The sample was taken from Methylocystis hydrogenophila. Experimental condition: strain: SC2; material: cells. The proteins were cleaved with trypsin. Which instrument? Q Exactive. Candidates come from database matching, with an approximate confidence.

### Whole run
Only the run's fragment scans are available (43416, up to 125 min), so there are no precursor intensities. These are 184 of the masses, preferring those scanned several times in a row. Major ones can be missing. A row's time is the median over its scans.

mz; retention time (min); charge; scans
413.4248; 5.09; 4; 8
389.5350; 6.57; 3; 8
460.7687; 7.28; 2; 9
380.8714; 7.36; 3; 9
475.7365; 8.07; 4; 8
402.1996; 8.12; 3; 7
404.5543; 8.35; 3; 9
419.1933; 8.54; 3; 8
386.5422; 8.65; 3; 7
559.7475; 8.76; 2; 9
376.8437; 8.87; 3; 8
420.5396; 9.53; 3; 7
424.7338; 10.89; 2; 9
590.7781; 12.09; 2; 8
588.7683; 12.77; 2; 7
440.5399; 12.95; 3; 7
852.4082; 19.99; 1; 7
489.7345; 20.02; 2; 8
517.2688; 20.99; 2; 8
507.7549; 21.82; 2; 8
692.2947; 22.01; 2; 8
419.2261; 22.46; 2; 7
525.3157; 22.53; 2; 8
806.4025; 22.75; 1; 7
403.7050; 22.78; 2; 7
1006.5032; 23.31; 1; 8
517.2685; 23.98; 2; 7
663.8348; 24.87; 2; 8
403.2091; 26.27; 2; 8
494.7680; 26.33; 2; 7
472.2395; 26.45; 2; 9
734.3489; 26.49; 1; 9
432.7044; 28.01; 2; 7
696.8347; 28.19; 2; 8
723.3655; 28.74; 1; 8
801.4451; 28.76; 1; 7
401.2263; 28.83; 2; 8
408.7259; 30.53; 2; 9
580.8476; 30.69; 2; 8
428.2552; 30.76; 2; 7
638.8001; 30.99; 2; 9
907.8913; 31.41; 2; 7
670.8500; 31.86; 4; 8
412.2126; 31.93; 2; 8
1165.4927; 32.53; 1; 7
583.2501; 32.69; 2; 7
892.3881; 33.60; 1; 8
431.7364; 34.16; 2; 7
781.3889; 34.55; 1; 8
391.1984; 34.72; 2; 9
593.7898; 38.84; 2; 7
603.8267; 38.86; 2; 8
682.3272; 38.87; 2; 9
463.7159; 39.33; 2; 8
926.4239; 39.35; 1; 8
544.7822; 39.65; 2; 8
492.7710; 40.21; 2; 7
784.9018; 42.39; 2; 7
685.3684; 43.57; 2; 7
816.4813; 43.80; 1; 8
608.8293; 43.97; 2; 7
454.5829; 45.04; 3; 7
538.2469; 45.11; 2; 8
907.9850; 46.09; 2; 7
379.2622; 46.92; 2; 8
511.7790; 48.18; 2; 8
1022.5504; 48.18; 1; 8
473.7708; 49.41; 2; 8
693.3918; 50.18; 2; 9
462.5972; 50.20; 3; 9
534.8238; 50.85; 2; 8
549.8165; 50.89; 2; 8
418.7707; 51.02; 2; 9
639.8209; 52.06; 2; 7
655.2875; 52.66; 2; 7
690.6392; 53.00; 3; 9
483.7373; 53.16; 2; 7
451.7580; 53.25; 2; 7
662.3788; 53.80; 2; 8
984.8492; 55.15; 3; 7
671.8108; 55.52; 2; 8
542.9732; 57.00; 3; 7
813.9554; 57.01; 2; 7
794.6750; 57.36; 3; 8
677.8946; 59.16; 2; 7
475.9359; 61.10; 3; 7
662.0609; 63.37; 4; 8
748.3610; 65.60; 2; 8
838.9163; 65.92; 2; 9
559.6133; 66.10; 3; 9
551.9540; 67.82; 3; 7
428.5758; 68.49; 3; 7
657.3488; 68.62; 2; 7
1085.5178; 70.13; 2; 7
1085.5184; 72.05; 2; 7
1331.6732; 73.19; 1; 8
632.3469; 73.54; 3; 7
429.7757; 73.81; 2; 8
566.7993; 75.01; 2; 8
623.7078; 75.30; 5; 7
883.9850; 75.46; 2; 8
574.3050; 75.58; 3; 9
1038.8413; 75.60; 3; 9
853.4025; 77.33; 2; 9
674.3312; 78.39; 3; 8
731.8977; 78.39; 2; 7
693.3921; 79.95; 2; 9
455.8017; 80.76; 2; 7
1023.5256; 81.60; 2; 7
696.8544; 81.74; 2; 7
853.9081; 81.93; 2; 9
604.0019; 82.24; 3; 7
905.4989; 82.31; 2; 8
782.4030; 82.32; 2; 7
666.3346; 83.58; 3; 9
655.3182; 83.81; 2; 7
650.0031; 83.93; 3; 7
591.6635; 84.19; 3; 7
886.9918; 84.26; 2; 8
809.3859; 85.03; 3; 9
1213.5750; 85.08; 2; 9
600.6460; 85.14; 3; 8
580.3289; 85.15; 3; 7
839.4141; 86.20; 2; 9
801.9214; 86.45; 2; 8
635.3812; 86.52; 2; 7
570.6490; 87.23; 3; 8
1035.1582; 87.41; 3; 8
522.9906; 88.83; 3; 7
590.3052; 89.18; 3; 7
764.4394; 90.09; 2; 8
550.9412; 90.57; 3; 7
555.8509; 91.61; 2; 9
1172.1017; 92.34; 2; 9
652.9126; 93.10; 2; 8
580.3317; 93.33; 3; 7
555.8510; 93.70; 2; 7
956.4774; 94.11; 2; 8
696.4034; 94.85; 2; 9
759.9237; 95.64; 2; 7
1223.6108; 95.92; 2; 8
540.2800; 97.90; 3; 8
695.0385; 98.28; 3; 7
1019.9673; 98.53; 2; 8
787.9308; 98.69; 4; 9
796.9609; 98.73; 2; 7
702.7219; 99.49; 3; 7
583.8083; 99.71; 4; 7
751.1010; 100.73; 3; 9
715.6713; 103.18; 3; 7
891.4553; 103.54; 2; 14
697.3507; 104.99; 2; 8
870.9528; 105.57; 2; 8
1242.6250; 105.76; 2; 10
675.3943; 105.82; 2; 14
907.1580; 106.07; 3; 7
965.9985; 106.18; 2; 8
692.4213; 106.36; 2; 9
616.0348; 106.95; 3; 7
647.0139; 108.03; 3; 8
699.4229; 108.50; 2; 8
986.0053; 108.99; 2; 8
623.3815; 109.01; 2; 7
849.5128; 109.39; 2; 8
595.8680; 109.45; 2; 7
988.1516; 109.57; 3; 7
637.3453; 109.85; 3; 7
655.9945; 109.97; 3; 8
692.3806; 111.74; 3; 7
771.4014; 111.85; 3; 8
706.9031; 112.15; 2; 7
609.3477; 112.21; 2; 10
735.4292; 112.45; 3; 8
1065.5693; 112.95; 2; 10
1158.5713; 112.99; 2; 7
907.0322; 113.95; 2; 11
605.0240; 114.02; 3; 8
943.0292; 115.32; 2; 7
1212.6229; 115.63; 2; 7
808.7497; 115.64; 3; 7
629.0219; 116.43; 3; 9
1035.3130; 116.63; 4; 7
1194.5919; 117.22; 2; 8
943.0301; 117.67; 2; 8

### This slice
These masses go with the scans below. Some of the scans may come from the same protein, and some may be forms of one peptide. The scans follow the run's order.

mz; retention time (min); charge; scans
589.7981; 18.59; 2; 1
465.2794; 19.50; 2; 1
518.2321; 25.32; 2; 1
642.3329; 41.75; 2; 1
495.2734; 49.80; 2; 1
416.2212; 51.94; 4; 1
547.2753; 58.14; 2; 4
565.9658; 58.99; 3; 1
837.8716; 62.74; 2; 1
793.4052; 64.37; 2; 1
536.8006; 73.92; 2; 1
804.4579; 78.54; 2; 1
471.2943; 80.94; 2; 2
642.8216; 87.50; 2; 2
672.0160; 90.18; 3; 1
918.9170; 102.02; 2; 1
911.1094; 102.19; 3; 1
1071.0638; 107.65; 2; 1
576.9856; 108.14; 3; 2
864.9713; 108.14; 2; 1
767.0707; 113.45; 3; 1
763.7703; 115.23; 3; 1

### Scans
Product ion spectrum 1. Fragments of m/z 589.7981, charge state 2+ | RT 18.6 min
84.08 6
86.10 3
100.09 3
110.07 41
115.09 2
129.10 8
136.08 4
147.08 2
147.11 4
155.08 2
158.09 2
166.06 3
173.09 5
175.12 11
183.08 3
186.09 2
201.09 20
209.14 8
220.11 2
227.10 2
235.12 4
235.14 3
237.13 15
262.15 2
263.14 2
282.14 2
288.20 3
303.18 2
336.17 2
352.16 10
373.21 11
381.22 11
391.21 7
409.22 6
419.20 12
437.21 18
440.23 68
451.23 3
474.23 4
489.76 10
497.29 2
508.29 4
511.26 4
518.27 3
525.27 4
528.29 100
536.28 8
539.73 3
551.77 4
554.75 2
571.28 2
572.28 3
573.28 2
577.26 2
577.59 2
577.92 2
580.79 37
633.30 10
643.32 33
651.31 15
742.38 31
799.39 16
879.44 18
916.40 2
Explained peaks: 175.12 (y1 +R), 303.18 (y2 +Q), 528.29 (y4 +PQ), 643.32 (y5 +D), 742.38 (y6 +V), 879.44 (y7 +H), 440.23 (y7²⁺), 489.76 (y8²⁺ +V), 525.27 (y9²⁺ +A), 201.09 (b2 +EA), 437.21 (b4 +VH), 536.28 (b5 +V), 651.31 (b6 +D), 158.09 (y1-NH3), 511.26 (y4-NH3), 183.08 (b2-H2O), 282.14 (b3-H2O), 419.20 (b4-H2O), 518.27 (b5-H2O), 633.30 (b6-H2O), 173.09 (a2), 409.22 (a4), 508.29 (a5), 580.79 (p-H2O²⁺), 209.14 (internal-VH-CO), 237.13 (internal-VH), 352.16 (internal-HVD), 451.23 (internal-VHVD), 110.07 (H immonium)
Rank 1: EAVHVDPQQR
Assignment confidence: firm
Source protein: SDR family NAD(P)-dependent oxidoreductase (F7D13_12040, A0ABX6EIU5, Methylocystis rosea)

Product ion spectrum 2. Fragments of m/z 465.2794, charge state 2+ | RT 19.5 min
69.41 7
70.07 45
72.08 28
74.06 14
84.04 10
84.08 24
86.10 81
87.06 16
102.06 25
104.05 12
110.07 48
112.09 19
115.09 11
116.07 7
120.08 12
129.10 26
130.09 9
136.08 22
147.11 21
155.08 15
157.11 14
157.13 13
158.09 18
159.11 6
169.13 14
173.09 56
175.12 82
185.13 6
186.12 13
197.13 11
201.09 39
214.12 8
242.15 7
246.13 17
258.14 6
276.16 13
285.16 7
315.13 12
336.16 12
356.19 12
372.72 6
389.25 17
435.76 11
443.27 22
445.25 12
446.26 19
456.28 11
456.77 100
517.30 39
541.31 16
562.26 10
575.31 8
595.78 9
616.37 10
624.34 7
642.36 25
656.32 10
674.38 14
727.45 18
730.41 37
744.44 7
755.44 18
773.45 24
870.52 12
Explained peaks: 175.12 (y1 +R), 389.25 (y3 +TL), 575.31 (y5 +GE), 674.38 (y6 +V), 773.45 (y7 +V), 541.31 (b5), 642.36 (b6 +T), 755.44 (b7 +L), 157.11 (y1-H2O), 158.09 (y1-NH3), 624.34 (b6-H2O), 727.45 (a7), 456.28 (p-H2O²⁺), 456.77 (p-NH3²⁺), 72.08 (V immonium), 74.06 (T immonium), 84.04 (E-H2O immonium), 86.10 (L/I immonium), 102.06 (E immonium), 112.09 (R-NH3 immonium)
Rank 1: RVVGETLR
Assignment confidence: firm
Source protein: SDR family NAD(P)-dependent oxidoreductase (F7D13_12040, A0ABX6EIU5, Methylocystis rosea)
Likely co-fragmented peptide: AENVAAVEK (2+), giving 147.11 (y1), 201.09 (b2), 276.16 (y2), 315.13 (b3), 446.26 (y4), 517.30 (y5), 616.37 (y6), 730.41 (y7)

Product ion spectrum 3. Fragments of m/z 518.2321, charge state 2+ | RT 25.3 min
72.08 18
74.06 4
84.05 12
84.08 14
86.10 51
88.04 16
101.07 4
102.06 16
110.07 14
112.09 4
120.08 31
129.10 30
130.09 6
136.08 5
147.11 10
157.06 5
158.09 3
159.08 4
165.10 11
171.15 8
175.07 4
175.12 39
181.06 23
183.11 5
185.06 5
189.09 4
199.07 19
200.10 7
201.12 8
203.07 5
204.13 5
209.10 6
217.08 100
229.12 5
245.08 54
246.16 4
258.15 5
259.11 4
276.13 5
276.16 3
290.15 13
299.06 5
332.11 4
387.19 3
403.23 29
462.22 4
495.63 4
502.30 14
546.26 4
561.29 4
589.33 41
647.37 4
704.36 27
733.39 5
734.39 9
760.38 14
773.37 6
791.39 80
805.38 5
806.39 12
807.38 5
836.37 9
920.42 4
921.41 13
Explained peaks: 175.12 (y1 +R), 290.15 (y2 +D), 403.23 (y3 +I), 502.30 (y4 +V), 589.33 (y5 +S), 704.36 (y6 +D), 791.39 (y7 +S), 245.08 (b2 +DE), 332.11 (b3 +S), 158.09 (y1-NH3), 773.37 (y7-H2O), 387.19 (y7-H2O²⁺), 88.04 (a1), 217.08 (a2), 175.07 (internal-SD-CO), 185.06 (internal-SD-H2O), 201.12 (internal-ID-CO), 203.07 (internal-SD), 229.12 (internal-ID), 72.08 (V immonium), 84.05 (E-H2O immonium), 86.10 (L/I immonium), 102.06 (E immonium), 112.09 (R-NH3 immonium)
Rank 1: DESDSVIDR
Assignment confidence: firm
Source protein: SDR family NAD(P)-dependent oxidoreductase (F7D13_12040, A0ABX6EIU5, Methylocystis rosea)

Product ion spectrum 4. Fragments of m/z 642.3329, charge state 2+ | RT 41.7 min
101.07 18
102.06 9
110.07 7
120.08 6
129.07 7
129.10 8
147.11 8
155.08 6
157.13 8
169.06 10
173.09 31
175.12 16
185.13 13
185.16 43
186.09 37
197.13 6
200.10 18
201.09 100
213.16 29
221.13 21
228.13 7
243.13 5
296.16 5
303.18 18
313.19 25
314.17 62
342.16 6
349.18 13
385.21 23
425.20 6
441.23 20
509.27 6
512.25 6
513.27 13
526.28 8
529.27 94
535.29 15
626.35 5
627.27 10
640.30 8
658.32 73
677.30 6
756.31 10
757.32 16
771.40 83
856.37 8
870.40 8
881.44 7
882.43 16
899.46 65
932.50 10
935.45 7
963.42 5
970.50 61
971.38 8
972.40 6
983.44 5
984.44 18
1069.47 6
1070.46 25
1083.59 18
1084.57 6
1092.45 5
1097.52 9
Explained peaks: 175.12 (y1 +R), 303.18 (y2 +Q), 529.27 (y4 +PE), 658.32 (y5 +E), 771.40 (y6 +I), 899.46 (y7 +Q), 970.50 (y8 +A), 1083.59 (y9 +L), 201.09 (b2 +AE), 314.17 (b3 +L), 385.21 (b4 +A), 513.27 (b5 +Q), 626.35 (b6 +I), 512.25 (y4-NH3), 640.30 (y5-H2O), 881.44 (y7-H2O), 882.43 (y7-NH3), 441.23 (y7-H2O²⁺), 296.16 (b3-H2O), 173.09 (a2), 157.13 (internal-LA-CO), 185.13 (internal-LA), 200.10 (internal-AQ), 243.13 (internal-EL), 313.19 (internal-LAQ), 101.07 (Q immonium), 102.06 (E immonium)
Rank 1: AELAQIEPEQR
Assignment confidence: firm
Source protein: SDR family NAD(P)-dependent oxidoreductase (F7D13_12040, A0ABX6EIU5, Methylocystis rosea)

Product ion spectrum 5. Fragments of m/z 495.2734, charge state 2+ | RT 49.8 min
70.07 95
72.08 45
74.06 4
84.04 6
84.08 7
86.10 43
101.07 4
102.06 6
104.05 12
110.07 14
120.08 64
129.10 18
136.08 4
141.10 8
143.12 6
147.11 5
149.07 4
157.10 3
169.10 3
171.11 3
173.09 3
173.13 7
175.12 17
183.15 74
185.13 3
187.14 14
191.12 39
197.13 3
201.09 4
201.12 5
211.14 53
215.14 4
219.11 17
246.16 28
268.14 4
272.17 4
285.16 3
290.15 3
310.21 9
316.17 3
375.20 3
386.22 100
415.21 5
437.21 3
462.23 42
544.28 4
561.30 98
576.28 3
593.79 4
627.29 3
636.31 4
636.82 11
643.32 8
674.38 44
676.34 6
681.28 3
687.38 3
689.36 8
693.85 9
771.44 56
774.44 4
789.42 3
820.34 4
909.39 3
Explained peaks: 175.12 (y1 +R), 246.16 (y2 +A), 375.20 (y3 +E), 462.23 (y4 +S), 561.30 (y5 +V), 674.38 (y6 +L), 771.44 (y7 +P), 386.22 (y7²⁺), 219.11 (b2 +FA), 316.17 (b3 +P), 544.28 (y5-NH3), 191.12 (a2), 141.10 (internal-AP-CO), 169.10 (internal-AP), 173.09 (internal-EA-CO), 183.15 (internal-PL-CO), 201.09 (internal-EA), 211.14 (internal-PL), 310.21 (internal-PLV), 70.07 (P immonium), 72.08 (V immonium), 84.04 (E-H2O immonium), 86.10 (L/I immonium), 102.06 (E immonium), 120.08 (F immonium)
Rank 1: FAPLVSEAR
Assignment confidence: firm
Source protein: SDR family NAD(P)-dependent oxidoreductase (F7D13_12040, A0ABX6EIU5, Methylocystis rosea)

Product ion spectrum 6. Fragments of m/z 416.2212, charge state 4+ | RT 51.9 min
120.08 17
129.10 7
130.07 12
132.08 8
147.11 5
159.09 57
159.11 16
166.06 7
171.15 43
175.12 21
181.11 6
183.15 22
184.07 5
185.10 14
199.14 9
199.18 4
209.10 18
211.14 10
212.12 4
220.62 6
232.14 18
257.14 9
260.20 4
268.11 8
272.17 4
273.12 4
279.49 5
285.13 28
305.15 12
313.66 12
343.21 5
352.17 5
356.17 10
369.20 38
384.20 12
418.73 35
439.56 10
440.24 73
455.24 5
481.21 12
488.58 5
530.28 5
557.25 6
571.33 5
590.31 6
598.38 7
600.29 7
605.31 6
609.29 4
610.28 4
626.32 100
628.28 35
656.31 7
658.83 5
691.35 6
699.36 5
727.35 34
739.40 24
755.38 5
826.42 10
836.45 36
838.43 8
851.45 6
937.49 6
Explained peaks: 175.12 (y1 +R), 232.14 (y2 +G), 369.20 (y3 +H), 185.10 (y3²⁺), 440.24 (y4 +A), 220.62 (y4²⁺), 626.32 (y5 +W), 313.66 (y5²⁺), 739.40 (y6 +L), 836.45 (y7 +P), 418.73 (y7²⁺), 279.49 (y7³⁺), 590.31 (y12²⁺), 658.83 (y13²⁺ +H), 439.56 (y13³⁺), 488.58 (y14³⁺ +F), 199.14 (b2 +VV), 755.38 (b8), 826.42 (b9 +A), 352.17 (y3-NH3), 609.29 (y5-NH3), 305.15 (y5-NH3²⁺), 171.15 (a2), 181.11 (internal-HA-CO), 183.15 (internal-PL-CO), 209.10 (internal-HA), 211.14 (internal-PL), 257.14 (internal-FH-CO), 273.12 (internal-AGSG), 285.13 (internal-FH), 356.17 (internal-FHA), 384.20 (internal-VFH), 455.24 (internal-VFHA), 120.08 (F immonium), 159.09 (W immonium)
Rank 1: VVFHAGSGAPLWAHGR
Assignment confidence: firm
Source protein: SDR family NAD(P)-dependent oxidoreductase (F7D13_12040, A0ABX6EIU5, Methylocystis rosea)

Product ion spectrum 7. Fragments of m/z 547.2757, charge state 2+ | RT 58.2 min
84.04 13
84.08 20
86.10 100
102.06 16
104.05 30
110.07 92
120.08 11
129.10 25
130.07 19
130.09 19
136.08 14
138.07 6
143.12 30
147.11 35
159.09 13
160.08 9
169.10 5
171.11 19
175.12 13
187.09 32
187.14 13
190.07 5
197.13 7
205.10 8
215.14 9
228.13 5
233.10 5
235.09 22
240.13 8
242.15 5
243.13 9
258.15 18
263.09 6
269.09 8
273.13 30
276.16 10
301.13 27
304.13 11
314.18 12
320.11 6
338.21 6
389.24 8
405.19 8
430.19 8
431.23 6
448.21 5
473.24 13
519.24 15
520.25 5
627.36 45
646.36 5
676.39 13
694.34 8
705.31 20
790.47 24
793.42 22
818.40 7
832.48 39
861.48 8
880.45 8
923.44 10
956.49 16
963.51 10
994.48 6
Explained peaks: 147.11 (y1 +K), 276.16 (y2 +E), 389.24 (y3 +I), 646.36 (y5 +AW), 793.42 (y6 +F), 956.49 (y7 +Y), 301.13 (b2 +HY), 519.24 (b4 +FA), 705.31 (b5 +W), 818.40 (b6 +I), 129.10 (y1-H2O), 130.09 (y1-NH3), 258.15 (y2-H2O), 430.19 (b3-H2O), 273.13 (a2), 215.14 (internal-IE-CO), 243.13 (internal-IE), 405.19 (internal-FAW), 84.04 (E-H2O immonium), 84.08 (K-NH3 immonium), 86.10 (L/I immonium), 102.06 (E immonium), 110.07 (H immonium), 120.08 (F immonium), 136.08 (Y immonium), 159.09 (W immonium)
Rank 1: HYFAWIEK
Assignment confidence: firm
Source protein: Class I SAM-dependent methyltransferase (F7D13_11825, A0ABX6EJ91, Methylocystis rosea)

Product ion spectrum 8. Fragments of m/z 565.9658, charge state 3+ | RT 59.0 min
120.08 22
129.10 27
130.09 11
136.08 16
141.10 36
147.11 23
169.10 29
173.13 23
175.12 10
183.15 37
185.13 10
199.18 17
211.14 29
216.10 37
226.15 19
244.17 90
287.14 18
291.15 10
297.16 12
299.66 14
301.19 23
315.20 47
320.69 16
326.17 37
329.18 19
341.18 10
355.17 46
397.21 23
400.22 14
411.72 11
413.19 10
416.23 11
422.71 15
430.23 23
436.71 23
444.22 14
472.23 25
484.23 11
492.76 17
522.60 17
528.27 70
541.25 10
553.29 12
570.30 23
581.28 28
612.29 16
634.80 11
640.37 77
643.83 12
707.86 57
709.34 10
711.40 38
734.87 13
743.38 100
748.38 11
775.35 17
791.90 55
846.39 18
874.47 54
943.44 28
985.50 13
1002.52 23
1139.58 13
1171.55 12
Explained peaks: 147.11 (y1 +K), 244.17 (y2 +P), 315.20 (y3 +A), 430.23 (y4 +D), 640.37 (y6 +PI), 320.69 (y6²⁺), 711.40 (y7 +A), 874.47 (y8 +Y), 1002.52 (y9 +Q), 1139.58 (y10 +H), 570.30 (y10²⁺), 643.83 (y11²⁺ +F), 707.86 (y13²⁺ +GA), 743.38 (y14²⁺ +A), 791.90 (y15²⁺ +P), 528.27 (y15³⁺), 211.14 (b2 +LP), 411.72 (b8²⁺), 129.10 (y1-H2O), 130.09 (y1-NH3), 226.15 (y2-H2O), 492.76 (y9-H2O²⁺), 734.87 (y14-NH3²⁺), 183.15 (a2), 141.10 (internal-PA-CO), 169.10 (internal-PA), 297.16 (internal-PAGA), 326.17 (internal-PID), 397.21 (internal-APID), 413.19 (internal-FHQ), 444.22 (internal-PAGAF), 484.23 (internal-AFHQ), 581.28 (internal-PAGAFH), 120.08 (F immonium), 136.08 (Y immonium)
Rank 1: LPAGAFHQYAPIDAPK
Assignment confidence: firm
Source protein: 3-deoxy-D-manno-octulosonic acid transferase (EHO51_05315, A0A3G8M4G8, Methylocystis rosea)

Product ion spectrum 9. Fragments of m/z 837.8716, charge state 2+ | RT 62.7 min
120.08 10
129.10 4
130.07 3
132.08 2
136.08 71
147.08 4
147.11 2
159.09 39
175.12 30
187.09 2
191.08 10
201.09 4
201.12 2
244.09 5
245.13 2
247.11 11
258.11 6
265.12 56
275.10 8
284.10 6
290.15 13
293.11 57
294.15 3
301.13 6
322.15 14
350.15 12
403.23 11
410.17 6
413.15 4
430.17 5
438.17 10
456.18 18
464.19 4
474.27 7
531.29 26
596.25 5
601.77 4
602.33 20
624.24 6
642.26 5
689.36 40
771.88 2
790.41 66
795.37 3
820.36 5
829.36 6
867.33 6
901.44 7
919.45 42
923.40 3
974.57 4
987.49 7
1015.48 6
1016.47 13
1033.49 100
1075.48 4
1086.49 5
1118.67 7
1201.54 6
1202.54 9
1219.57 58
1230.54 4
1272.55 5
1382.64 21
Explained peaks: 175.12 (y1 +R), 290.15 (y2 +D), 403.23 (y3 +L), 474.27 (y4 +A), 531.29 (y5 +G), 602.33 (y6 +A), 689.36 (y7 +S), 790.41 (y8 +T), 919.45 (y9 +E), 1033.49 (y10 +N), 1219.57 (y11 +W), 1382.64 (y12 +Y), 293.11 (b2 +EY), 456.18 (b3 +Y), 642.26 (b4 +W), 901.44 (y9-H2O), 1015.48 (y10-H2O), 1016.47 (y10-NH3), 1202.54 (y11-NH3), 601.77 (y11-NH3²⁺), 275.10 (b2-H2O), 438.17 (b3-H2O), 624.24 (b4-H2O), 867.33 (b6-H2O), 265.12 (a2), 829.36 (p-NH3²⁺), 244.09 (internal-NE), 301.13 (internal-WN), 322.15 (internal-YW-CO), 350.15 (internal-YW), 430.17 (internal-WNE), 464.19 (internal-YWN), 136.08 (Y immonium), 159.09 (W immonium)
Rank 1: EYYWNETSAGALDR
Assignment confidence: firm
Source protein: SDR family NAD(P)-dependent oxidoreductase (F7D13_12040, A0ABX6EIU5, Methylocystis rosea)

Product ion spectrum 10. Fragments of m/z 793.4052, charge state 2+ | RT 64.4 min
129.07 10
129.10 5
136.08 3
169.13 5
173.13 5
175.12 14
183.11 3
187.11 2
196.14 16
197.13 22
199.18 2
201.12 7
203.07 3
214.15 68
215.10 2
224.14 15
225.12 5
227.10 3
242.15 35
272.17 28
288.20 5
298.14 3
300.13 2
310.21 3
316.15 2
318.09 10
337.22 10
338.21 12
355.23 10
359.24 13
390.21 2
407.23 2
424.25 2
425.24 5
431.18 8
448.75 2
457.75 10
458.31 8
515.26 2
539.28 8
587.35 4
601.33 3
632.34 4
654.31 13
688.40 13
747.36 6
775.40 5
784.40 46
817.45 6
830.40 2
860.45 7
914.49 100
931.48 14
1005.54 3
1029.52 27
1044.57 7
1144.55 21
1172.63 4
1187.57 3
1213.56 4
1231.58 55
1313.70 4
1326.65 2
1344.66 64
Explained peaks: 175.12 (y1 +R), 288.20 (y2 +L), 359.24 (y3 +A), 458.31 (y4 +V), 587.35 (y5 +E), 688.40 (y6 +T), 817.45 (y7 +E), 914.49 (y8 +P), 457.75 (y8²⁺), 1029.52 (y9 +D), 515.26 (y9²⁺), 1144.55 (y10 +D), 1231.58 (y11 +S), 1344.66 (y12 +L), 242.15 (b2 +QI), 355.23 (b3 +L), 448.75 (y8-H2O²⁺), 1213.56 (y11-H2O), 1326.65 (y12-H2O), 224.14 (b2-H2O), 225.12 (b2-NH3), 337.22 (b3-H2O), 338.21 (b3-NH3), 424.25 (b4-H2O), 425.24 (b4-NH3), 539.28 (b5-H2O), 654.31 (b6-H2O), 214.15 (a2), 784.40 (p-H2O²⁺), 173.13 (internal-LS-CO), 183.11 (internal-LS-H2O), 201.12 (internal-LS), 203.07 (internal-SD), 227.10 (internal-PE), 298.14 (internal-LSD-H2O), 316.15 (internal-LSD), 318.09 (internal-SDD), 431.18 (internal-LSDD)
Rank 1: QILSDDPETEVALR
Assignment confidence: firm
Source protein: SDR family NAD(P)-dependent oxidoreductase (F7D13_12040, A0ABX6EIU5, Methylocystis rosea)

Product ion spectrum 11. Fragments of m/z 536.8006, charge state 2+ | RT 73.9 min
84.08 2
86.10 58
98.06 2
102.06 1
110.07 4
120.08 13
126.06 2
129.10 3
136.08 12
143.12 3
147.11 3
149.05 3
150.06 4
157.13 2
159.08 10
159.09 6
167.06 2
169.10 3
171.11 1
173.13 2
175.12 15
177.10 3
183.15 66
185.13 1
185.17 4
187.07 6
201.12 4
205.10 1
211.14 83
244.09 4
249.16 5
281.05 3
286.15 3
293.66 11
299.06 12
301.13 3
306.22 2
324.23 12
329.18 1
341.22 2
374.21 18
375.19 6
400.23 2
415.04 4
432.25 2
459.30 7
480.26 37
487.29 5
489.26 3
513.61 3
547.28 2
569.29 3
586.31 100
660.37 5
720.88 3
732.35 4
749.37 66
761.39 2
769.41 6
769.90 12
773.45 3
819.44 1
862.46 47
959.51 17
Explained peaks: 175.12 (y1 +R), 489.26 (y3 +WQ), 586.31 (y4 +P), 293.66 (y4²⁺), 749.37 (y5 +Y), 375.19 (y5²⁺), 862.46 (y6 +L), 959.51 (y7 +P), 480.26 (y7²⁺), 211.14 (b2 +LP), 324.23 (b3 +L), 487.29 (b4 +Y), 286.15 (y2-NH3), 569.29 (y4-NH3), 732.35 (y5-NH3), 306.22 (b3-H2O), 183.15 (a2), 459.30 (a4), 374.21 (internal-PLY), 86.10 (L/I immonium), 136.08 (Y immonium), 159.09 (W immonium)
Rank 1: LPLYPWQR
Assignment confidence: firm
Source protein: SDR family NAD(P)-dependent oxidoreductase (F7D13_12040, A0ABX6EIU5, Methylocystis rosea)

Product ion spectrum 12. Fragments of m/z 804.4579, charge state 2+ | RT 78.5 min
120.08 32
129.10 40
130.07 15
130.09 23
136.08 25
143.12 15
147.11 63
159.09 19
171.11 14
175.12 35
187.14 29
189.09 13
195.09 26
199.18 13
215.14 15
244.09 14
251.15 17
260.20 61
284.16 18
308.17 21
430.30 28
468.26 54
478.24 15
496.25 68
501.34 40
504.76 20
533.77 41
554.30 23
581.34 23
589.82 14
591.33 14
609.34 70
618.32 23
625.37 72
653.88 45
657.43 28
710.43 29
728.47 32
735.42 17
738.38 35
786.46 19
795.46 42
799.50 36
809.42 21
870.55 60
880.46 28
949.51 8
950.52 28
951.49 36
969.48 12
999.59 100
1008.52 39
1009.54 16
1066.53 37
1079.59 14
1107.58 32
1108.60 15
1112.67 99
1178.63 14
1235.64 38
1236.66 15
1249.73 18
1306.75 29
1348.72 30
Explained peaks: 147.11 (y1 +K), 260.20 (y2 +I), 430.30 (y4 +GL), 501.34 (y5 +A), 657.43 (y7 +GV), 728.47 (y8 +A), 799.50 (y9 +A), 870.55 (y10 +A), 999.59 (y11 +E), 1112.67 (y12 +L), 1249.73 (y13 +H), 625.37 (y13²⁺), 1306.75 (y14 +G), 653.88 (y14²⁺), 710.43 (y15²⁺ +I), 189.09 (b2 +ST), 496.25 (b5 +IGH), 609.34 (b6 +L), 738.38 (b7 +E), 809.42 (b8 +A), 880.46 (b9 +A), 951.49 (b10 +A), 1008.52 (b11 +G), 504.76 (b11²⁺), 1107.58 (b12 +V), 554.30 (b12²⁺), 1178.63 (b13 +A), 589.82 (b13²⁺), 1235.64 (b14 +G), 618.32 (b14²⁺), 1348.72 (b15 +L), 129.10 (y1-H2O), 130.09 (y1-NH3), 284.16 (b3-H2O), 478.24 (b5-H2O), 591.33 (b6-H2O), 468.26 (a5), 581.34 (a6), 1079.59 (a12), 795.46 (p-H2O²⁺), 143.12 (internal-IG-CO), 171.11 (internal-IG), 187.14 (internal-TI-CO), 195.09 (internal-GH), 215.14 (internal-TI), 251.15 (internal-HL), 308.17 (internal-IGH)
Rank 1: STIGHLEAAAGVAGLIK
Assignment confidence: firm
Source protein: SDR family NAD(P)-dependent oxidoreductase (F7D13_12040, A0ABX6EIU5, Methylocystis rosea)

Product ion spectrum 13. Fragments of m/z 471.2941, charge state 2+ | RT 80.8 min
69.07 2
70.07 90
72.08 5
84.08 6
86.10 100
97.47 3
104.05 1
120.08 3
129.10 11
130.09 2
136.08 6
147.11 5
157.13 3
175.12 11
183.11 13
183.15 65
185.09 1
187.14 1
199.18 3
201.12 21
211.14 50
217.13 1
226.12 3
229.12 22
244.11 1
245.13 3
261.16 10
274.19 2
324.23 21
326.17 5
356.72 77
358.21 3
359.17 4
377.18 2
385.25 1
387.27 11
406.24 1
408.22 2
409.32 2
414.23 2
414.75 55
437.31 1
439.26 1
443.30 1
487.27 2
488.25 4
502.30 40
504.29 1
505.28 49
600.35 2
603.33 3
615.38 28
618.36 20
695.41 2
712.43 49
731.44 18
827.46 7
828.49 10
Explained peaks: 147.11 (y1 +K), 261.16 (y2 +N), 408.22 (y3 +F), 505.28 (y4 +P), 618.36 (y5 +L), 731.44 (y6 +L), 414.75 (y7²⁺ +P), 211.14 (b2 +LP), 324.23 (b3 +L), 437.31 (b4 +L), 129.10 (y1-H2O), 130.09 (y1-NH3), 487.27 (y4-H2O), 488.25 (y4-NH3), 406.24 (y7-NH3²⁺), 183.15 (a2), 409.32 (a4), 217.13 (internal-PF-CO), 245.13 (internal-PF), 358.21 (internal-LPF), 359.17 (internal-PFN), 70.07 (P immonium), 84.08 (K-NH3 immonium), 86.10 (L/I immonium), 120.08 (F immonium)
Rank 1: LPLLPFNK
Assignment confidence: firm
Source protein: SDR family NAD(P)-dependent oxidoreductase (F7D13_12040, A0ABX6EIU5, Methylocystis rosea)
Likely co-fragmented peptide: LDPILVDR (2+), giving 175.12 (y1), 229.12 (b2), 326.17 (b3), 439.26 (b4), 502.30 (y4), 615.38 (y5), 712.43 (y6), 827.46 (y7)

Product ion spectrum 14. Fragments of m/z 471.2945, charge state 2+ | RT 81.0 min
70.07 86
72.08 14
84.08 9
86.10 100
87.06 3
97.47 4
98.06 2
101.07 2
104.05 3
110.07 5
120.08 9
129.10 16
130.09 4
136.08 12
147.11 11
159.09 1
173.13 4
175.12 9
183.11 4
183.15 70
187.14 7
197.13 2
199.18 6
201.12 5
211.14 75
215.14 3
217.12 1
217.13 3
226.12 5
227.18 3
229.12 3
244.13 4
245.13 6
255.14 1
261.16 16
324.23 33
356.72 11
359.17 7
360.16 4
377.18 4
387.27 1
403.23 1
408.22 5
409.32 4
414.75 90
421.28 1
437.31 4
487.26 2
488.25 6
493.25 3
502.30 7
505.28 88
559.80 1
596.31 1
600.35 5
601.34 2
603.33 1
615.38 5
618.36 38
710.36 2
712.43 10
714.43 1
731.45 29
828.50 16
Same precursor as scan 13 and at about the same time. Shared peaks include scan 13's b4, y1, y2, y3, y4, y5, y6 and y7²⁺.
Explained peaks: 147.11 (y1 +K), 261.16 (y2 +N), 408.22 (y3 +F), 505.28 (y4 +P), 618.36 (y5 +L), 731.45 (y6 +L), 828.50 (y7 +P), 414.75 (y7²⁺), 211.14 (b2 +LP), 324.23 (b3 +L), 437.31 (b4 +L), 129.10 (y1-H2O), 130.09 (y1-NH3), 244.13 (y2-NH3), 487.26 (y4-H2O), 488.25 (y4-NH3), 183.15 (a2), 409.32 (a4), 199.18 (internal-LL-CO), 217.13 (internal-PF-CO), 227.18 (internal-LL), 245.13 (internal-PF), 359.17 (internal-PFN), 421.28 (internal-PLLP), 70.07 (P immonium), 84.08 (K-NH3 immonium), 86.10 (L/I immonium), 87.06 (N immonium), 120.08 (F immonium)
Rank 1: LPLLPFNK
Assignment confidence: firm
Source protein: SDR family NAD(P)-dependent oxidoreductase (F7D13_12040, A0ABX6EIU5, Methylocystis rosea)

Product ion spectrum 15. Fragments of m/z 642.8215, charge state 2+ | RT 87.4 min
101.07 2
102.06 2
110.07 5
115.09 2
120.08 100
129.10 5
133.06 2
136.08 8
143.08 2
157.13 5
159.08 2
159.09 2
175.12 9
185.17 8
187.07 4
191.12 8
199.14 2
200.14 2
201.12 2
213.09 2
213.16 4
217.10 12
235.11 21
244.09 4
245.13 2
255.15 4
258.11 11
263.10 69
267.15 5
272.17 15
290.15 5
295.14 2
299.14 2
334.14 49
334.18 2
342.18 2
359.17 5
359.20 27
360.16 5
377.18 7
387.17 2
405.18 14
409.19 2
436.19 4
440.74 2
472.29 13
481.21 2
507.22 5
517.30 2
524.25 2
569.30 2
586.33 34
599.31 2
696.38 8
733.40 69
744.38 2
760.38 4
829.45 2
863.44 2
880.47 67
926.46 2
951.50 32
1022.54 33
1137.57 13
Explained peaks: 175.12 (y1 +R), 272.17 (y2 +P), 359.20 (y3 +S), 472.29 (y4 +I), 586.33 (y5 +N), 733.40 (y6 +F), 880.47 (y7 +F), 440.74 (y7²⁺), 951.50 (y8 +A), 1022.54 (y9 +A), 1137.57 (y10 +D), 263.10 (b2 +FD), 334.14 (b3 +A), 405.18 (b4 +A), 255.15 (y2-NH3), 342.18 (y3-NH3), 569.30 (y5-NH3), 863.44 (y7-NH3), 387.17 (b4-H2O), 235.11 (a2), 377.18 (a4), 115.09 (internal-AA-CO), 143.08 (internal-AA), 159.08 (internal-DA-CO), 187.07 (internal-DA), 201.12 (internal-IS), 258.11 (internal-DAA), 267.15 (internal-FF-CO), 290.15 (internal-AAF), 295.14 (internal-FF), 409.19 (internal-FFN), 120.08 (F immonium)
Rank 1: FDAAFFNISPR
Assignment confidence: firm
Source protein: SDR family NAD(P)-dependent oxidoreductase (F7D13_12040, A0ABX6EIU5, Methylocystis rosea)

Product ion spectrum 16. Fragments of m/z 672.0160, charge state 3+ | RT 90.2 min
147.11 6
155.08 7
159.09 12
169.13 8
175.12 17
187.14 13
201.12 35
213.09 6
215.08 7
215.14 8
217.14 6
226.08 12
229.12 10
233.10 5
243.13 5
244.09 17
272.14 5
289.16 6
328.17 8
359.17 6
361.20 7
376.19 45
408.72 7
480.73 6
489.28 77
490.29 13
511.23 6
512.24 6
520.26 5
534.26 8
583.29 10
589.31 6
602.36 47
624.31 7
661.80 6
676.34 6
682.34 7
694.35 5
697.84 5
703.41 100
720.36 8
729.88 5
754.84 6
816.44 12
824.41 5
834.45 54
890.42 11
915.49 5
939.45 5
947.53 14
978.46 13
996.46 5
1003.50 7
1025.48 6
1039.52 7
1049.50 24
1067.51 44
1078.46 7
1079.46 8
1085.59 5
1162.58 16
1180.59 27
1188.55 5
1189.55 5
Explained peaks: 175.12 (y1 +R), 289.16 (y2 +N), 376.19 (y3 +S), 489.28 (y4 +L), 602.36 (y5 +L), 703.41 (y6 +T), 834.45 (y7 +M), 947.53 (y8 +L), 244.09 (b2 +EN), 694.35 (b6), 939.45 (b9 +SGT), 1067.51 (b11 +GA), 534.26 (b11²⁺), 1180.59 (b12 +L), 272.14 (y2-NH3), 359.17 (y3-NH3), 816.44 (y7-H2O), 408.72 (y7-H2O²⁺), 226.08 (b2-H2O), 676.34 (b6-H2O), 978.46 (b10-H2O), 1049.50 (b11-H2O), 1162.58 (b12-H2O), 697.84 (b14-H2O²⁺), 1039.52 (a11), 187.14 (internal-TL-CO), 201.12 (internal-IS), 215.08 (internal-MT-H2O), 215.14 (internal-TL), 233.10 (internal-MT)
Rank 1: ENISIHSGTGALMTLLSNR
Assignment confidence: firm
Source protein: SDR family NAD(P)-dependent oxidoreductase (F7D13_12040, A0ABX6EIU5, Methylocystis rosea)

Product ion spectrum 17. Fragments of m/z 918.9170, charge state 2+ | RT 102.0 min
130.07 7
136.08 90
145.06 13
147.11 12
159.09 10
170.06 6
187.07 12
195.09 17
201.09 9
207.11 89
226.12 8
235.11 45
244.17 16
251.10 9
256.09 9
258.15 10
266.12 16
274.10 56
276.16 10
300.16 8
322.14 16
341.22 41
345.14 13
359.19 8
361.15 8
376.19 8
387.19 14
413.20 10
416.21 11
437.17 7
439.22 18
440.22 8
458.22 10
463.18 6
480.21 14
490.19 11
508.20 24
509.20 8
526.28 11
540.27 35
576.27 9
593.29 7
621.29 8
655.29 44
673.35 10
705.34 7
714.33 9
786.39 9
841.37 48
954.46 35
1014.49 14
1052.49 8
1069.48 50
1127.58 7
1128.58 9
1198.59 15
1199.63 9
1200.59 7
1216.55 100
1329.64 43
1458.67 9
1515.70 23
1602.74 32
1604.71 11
Explained peaks: 147.11 (y1 +K), 276.16 (y2 +E), 439.22 (y3 +Y), 540.27 (y4 +T), 655.29 (y5 +D), 841.37 (y6 +W), 954.46 (y7 +L), 1069.48 (y8 +D), 1216.55 (y9 +F), 1329.64 (y10 +I), 1458.67 (y11 +E), 1515.70 (y12 +G), 1602.74 (y13 +S), 235.11 (b2 +AY), 322.14 (b3 +S), 508.20 (b5 +GE), 621.29 (b6 +I), 258.15 (y2-H2O), 361.15 (b4-H2O), 490.19 (b5-H2O), 207.11 (a2), 480.21 (a5), 593.29 (a6), 145.06 (internal-SG), 187.07 (internal-GE), 256.09 (internal-SGE-H2O), 274.10 (internal-SGE), 300.16 (internal-GEI), 376.19 (internal-IFD), 387.19 (internal-SGEI), 437.17 (internal-YSGE), 136.08 (Y immonium), 159.09 (W immonium)
Rank 1: AYSGEIFDLWDTYEK
Assignment confidence: firm
Source protein: Class I SAM-dependent methyltransferase (F7D13_11825, A0ABX6EJ91, Methylocystis rosea)

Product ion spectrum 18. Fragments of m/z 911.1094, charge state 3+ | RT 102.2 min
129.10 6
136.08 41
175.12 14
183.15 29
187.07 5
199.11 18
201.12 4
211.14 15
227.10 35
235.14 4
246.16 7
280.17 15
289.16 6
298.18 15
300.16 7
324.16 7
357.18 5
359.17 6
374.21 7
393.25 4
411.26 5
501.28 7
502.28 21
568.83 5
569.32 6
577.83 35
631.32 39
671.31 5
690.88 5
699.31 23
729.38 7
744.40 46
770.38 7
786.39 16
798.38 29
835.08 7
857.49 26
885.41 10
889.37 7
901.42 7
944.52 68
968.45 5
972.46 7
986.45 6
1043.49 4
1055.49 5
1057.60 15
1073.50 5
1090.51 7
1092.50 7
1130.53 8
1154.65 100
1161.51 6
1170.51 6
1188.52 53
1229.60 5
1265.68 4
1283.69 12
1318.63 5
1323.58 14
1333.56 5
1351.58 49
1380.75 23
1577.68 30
Explained peaks: 175.12 (y1 +R), 246.16 (y2 +A), 374.21 (y3 +Q), 502.28 (y4 +Q), 631.32 (y5 +E), 744.40 (y6 +L), 857.49 (y7 +L), 944.52 (y8 +S), 1057.60 (y9 +L), 1154.65 (y10 +P), 577.83 (y10²⁺), 1283.69 (y11 +E), 1380.75 (y12 +P), 690.88 (y12²⁺), 187.07 (b2 +DA), 300.16 (b3 +I), 699.31 (b6 +FDH), 798.38 (b7 +V), 885.41 (b8 +S), 986.45 (b9 +T), 1073.50 (b10 +S), 1188.52 (b11 +D), 1351.58 (b12 +Y), 1577.68 (b14 +PE), 568.83 (y10-H2O²⁺), 569.32 (y10-NH3²⁺), 1265.68 (y11-H2O), 968.45 (b9-H2O), 1055.49 (b10-H2O), 1170.51 (b11-H2O), 1333.56 (b12-H2O), 770.38 (a7), 1323.58 (a12), 183.15 (internal-PL-CO), 199.11 (internal-PE-CO), 201.12 (internal-LS), 211.14 (internal-PL), 227.10 (internal-PE), 280.17 (internal-PLS-H2O), 298.18 (internal-PLS), 324.16 (internal-PEP), 411.26 (internal-PLSL), 136.08 (Y immonium)
Rank 1: DAIFDHVSTSDYPEPLSLLEQQAR
Assignment confidence: firm
Source protein: Class I SAM-dependent methyltransferase (F7D13_11825, A0ABX6EJ91, Methylocystis rosea)

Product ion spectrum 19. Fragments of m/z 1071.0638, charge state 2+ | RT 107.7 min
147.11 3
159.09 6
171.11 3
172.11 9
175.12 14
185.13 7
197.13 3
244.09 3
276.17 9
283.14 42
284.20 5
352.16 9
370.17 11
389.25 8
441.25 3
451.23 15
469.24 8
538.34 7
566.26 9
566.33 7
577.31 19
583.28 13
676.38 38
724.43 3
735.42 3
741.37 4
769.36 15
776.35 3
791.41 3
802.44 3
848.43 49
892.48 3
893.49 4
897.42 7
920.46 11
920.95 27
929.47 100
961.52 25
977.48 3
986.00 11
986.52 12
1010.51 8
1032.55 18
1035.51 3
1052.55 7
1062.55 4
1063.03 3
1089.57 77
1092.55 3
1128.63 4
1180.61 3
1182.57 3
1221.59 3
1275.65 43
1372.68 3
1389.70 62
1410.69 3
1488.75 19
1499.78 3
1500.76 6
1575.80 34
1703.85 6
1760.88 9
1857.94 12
Explained peaks: 175.12 (y1 +R), 276.17 (y2 +T), 389.25 (y3 +L), 577.31 (y5 +GM), 676.38 (y6 +V), 791.41 (y7 +D), 848.43 (y8 +G), 961.52 (y9 +I), 1032.55 (y10 +A), 1089.57 (y11 +G), 1275.65 (y12 +W), 1389.70 (y13 +N), 1488.75 (y14 +V), 1575.80 (y15 +S), 1703.85 (y16 +Q), 1760.88 (y17 +G), 1857.94 (y18 +P), 929.47 (y18²⁺), 986.00 (y19²⁺ +L), 171.11 (b2 +LG), 284.20 (b3 +L), 566.33 (b6 +PGQ), 1052.55 (b10), 1180.61 (b12 +GA), 920.46 (y18-H2O²⁺), 920.95 (y18-NH3²⁺), 1092.55 (b11-NH3), 538.34 (a6), 1062.55 (p-NH3²⁺), 185.13 (internal-AI), 283.14 (internal-PGQ), 370.17 (internal-PGQS), 469.24 (internal-PGQSV), 583.28 (internal-PGQSVN), 159.09 (W immonium)
Rank 1: LGLPGQSVNWGAIGDVGMLTR
Assignment confidence: firm
Source protein: SDR family NAD(P)-dependent oxidoreductase (F7D13_12040, A0ABX6EIU5, Methylocystis rosea)

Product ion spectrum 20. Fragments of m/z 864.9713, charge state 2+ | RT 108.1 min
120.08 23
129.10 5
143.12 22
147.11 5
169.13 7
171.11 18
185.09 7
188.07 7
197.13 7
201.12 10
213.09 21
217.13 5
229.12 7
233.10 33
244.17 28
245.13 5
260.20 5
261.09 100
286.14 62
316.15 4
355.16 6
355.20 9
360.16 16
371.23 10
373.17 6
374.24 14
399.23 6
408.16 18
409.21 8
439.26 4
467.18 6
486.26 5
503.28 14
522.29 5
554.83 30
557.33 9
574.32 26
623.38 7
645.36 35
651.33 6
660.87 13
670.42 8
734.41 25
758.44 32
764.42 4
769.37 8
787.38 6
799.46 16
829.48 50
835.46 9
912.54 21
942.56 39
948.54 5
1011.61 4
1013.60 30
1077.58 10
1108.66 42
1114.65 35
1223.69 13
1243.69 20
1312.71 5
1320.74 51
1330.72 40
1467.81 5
Explained peaks: no assignments
Rank 1: no peptide assigned

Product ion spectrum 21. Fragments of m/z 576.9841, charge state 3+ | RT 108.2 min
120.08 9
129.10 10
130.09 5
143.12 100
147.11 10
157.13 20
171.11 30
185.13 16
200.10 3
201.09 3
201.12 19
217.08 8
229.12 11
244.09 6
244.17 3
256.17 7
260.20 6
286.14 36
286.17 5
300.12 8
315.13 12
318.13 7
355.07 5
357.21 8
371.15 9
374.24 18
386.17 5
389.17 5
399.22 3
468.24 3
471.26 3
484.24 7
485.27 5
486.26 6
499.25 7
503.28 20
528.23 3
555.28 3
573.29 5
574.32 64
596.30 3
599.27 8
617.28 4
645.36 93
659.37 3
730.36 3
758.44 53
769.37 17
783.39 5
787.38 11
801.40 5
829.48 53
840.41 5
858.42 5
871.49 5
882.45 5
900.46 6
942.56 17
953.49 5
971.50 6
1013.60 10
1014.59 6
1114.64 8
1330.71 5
Explained peaks: no assignments
Rank 1: not identified

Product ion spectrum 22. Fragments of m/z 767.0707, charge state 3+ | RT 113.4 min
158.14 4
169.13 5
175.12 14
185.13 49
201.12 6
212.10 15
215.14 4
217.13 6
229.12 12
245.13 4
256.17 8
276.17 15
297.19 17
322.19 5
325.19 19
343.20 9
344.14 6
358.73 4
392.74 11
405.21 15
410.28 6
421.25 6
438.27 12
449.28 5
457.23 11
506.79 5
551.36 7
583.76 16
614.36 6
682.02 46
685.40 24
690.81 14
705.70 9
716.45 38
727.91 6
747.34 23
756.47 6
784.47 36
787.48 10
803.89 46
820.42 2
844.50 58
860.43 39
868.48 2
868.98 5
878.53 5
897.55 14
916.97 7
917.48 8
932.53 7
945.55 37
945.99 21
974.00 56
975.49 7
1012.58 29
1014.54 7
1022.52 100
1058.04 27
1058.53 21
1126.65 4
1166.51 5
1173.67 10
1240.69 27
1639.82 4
Explained peaks: 175.12 (y1 +R), 276.17 (y2 +T), 405.21 (y3 +E), 1166.51 (y9), 583.76 (y9²⁺), 690.81 (y11²⁺ +VD), 747.34 (y12²⁺ +L), 803.89 (y13²⁺ +L), 860.43 (y14²⁺ +L), 916.97 (y15²⁺ +L), 974.00 (y17²⁺ +GG), 1022.52 (y18²⁺ +P), 682.02 (y18³⁺), 1058.04 (y19²⁺ +A), 705.70 (y19³⁺), 185.13 (b2 +AL), 256.17 (b3 +A), 212.10 (internal-PGG), 325.19 (internal-PGGL), 438.27 (internal-PGGLL), 551.36 (internal-PGGLLL)
Rank 1: ALAPGGLLLLVDTMREEDETR
Assignment confidence: firm
Source protein: Class I SAM-dependent methyltransferase (F7D13_11825, A0ABX6EJ91, Methylocystis rosea)
Likely co-fragmented peptide: RLSVSAAVLDLDLTGAPVVVFR (3+), giving 322.19 (y2), 421.25 (y3), 614.36 (b6), 685.40 (b7), 716.45 (y6), 784.47 (b8), 787.48 (y7), 844.50 (y8), 897.55 (b9), 945.55 (y9), 1012.58 (b10), 1173.67 (y11), 1240.69 (b12)

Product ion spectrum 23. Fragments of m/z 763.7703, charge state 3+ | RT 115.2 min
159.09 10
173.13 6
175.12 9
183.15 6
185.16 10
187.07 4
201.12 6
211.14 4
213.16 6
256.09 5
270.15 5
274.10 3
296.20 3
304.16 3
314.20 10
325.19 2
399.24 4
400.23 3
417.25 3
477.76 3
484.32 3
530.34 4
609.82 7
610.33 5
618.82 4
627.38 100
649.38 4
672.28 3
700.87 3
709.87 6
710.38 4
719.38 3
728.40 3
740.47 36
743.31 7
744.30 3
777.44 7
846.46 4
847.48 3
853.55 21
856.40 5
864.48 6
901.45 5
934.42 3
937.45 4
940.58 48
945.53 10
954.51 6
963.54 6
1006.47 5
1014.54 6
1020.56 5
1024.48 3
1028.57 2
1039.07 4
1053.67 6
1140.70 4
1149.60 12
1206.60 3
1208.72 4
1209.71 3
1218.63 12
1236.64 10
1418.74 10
Explained peaks: no assignments
Rank 1: unknown

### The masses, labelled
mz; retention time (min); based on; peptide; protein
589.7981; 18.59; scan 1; EAVHVDPQQR; SDR family NAD(P)-dependent oxidoreductase (A0ABX6EIU5)
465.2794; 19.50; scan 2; RVVGETLR; SDR family NAD(P)-dependent oxidoreductase (A0ABX6EIU5)
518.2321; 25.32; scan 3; DESDSVIDR; SDR family NAD(P)-dependent oxidoreductase (A0ABX6EIU5)
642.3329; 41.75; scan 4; AELAQIEPEQR; SDR family NAD(P)-dependent oxidoreductase (A0ABX6EIU5)
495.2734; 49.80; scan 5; FAPLVSEAR; SDR family NAD(P)-dependent oxidoreductase (A0ABX6EIU5)
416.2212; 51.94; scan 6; VVFHAGSGAPLWAHGR; SDR family NAD(P)-dependent oxidoreductase (A0ABX6EIU5)
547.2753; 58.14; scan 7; HYFAWIEK; Class I SAM-dependent methyltransferase (A0ABX6EJ91)
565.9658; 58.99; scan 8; LPAGAFHQYAPIDAPK; 3-deoxy-D-manno-octulosonic acid transferase (A0A3G8M4G8)
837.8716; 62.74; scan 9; EYYWNETSAGALDR; SDR family NAD(P)-dependent oxidoreductase (A0ABX6EIU5)
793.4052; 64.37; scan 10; QILSDDPETEVALR; SDR family NAD(P)-dependent oxidoreductase (A0ABX6EIU5)
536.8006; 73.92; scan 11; LPLYPWQR; SDR family NAD(P)-dependent oxidoreductase (A0ABX6EIU5)
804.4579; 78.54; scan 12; STIGHLEAAAGVAGLIK; SDR family NAD(P)-dependent oxidoreductase (A0ABX6EIU5)
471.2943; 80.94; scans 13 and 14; LPLLPFNK; SDR family NAD(P)-dependent oxidoreductase (A0ABX6EIU5)
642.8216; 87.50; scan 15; FDAAFFNISPR; SDR family NAD(P)-dependent oxidoreductase (A0ABX6EIU5)
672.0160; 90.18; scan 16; ENISIHSGTGALMTLLSNR; SDR family NAD(P)-dependent oxidoreductase (A0ABX6EIU5)
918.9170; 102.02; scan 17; AYSGEIFDLWDTYEK; Class I SAM-dependent methyltransferase (A0ABX6EJ91)
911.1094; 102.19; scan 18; DAIFDHVSTSDYPEPLSLLEQQAR; Class I SAM-dependent methyltransferase (A0ABX6EJ91)
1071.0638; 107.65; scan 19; LGLPGQSVNWGAIGDVGMLTR; SDR family NAD(P)-dependent oxidoreductase (A0ABX6EIU5)
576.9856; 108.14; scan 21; no label; -
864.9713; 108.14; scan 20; no label; -
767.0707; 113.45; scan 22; ALAPGGLLLLVDTMREEDETR; Class I SAM-dependent methyltransferase (A0ABX6EJ91)
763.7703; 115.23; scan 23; no label; -

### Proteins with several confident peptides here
- Scans 1, 2, 3, 4, 5, 6, 9, 10, 11, 12, 13, 14, 15, 16 and 19: 14 peptides of SDR family NAD(P)-dependent oxidoreductase (F7D13_12040, A0ABX6EIU5, Methylocystis rosea). These scans cover residues 93-113, 160-178, 367-383, 889-910, 1139-1154, 1373-1386, 1672-1679, 1935-1955, 2013-2030, 2033-2043 and 2053-2060 of its 2120 residues.
- Scans 7, 17, 18 and 22: 4 peptides of Class I SAM-dependent methyltransferase (F7D13_11825, A0ABX6EJ91, Methylocystis rosea). These scans cover residues 8-22, 144-164, 170-177 and 188-211 of its 235 residues.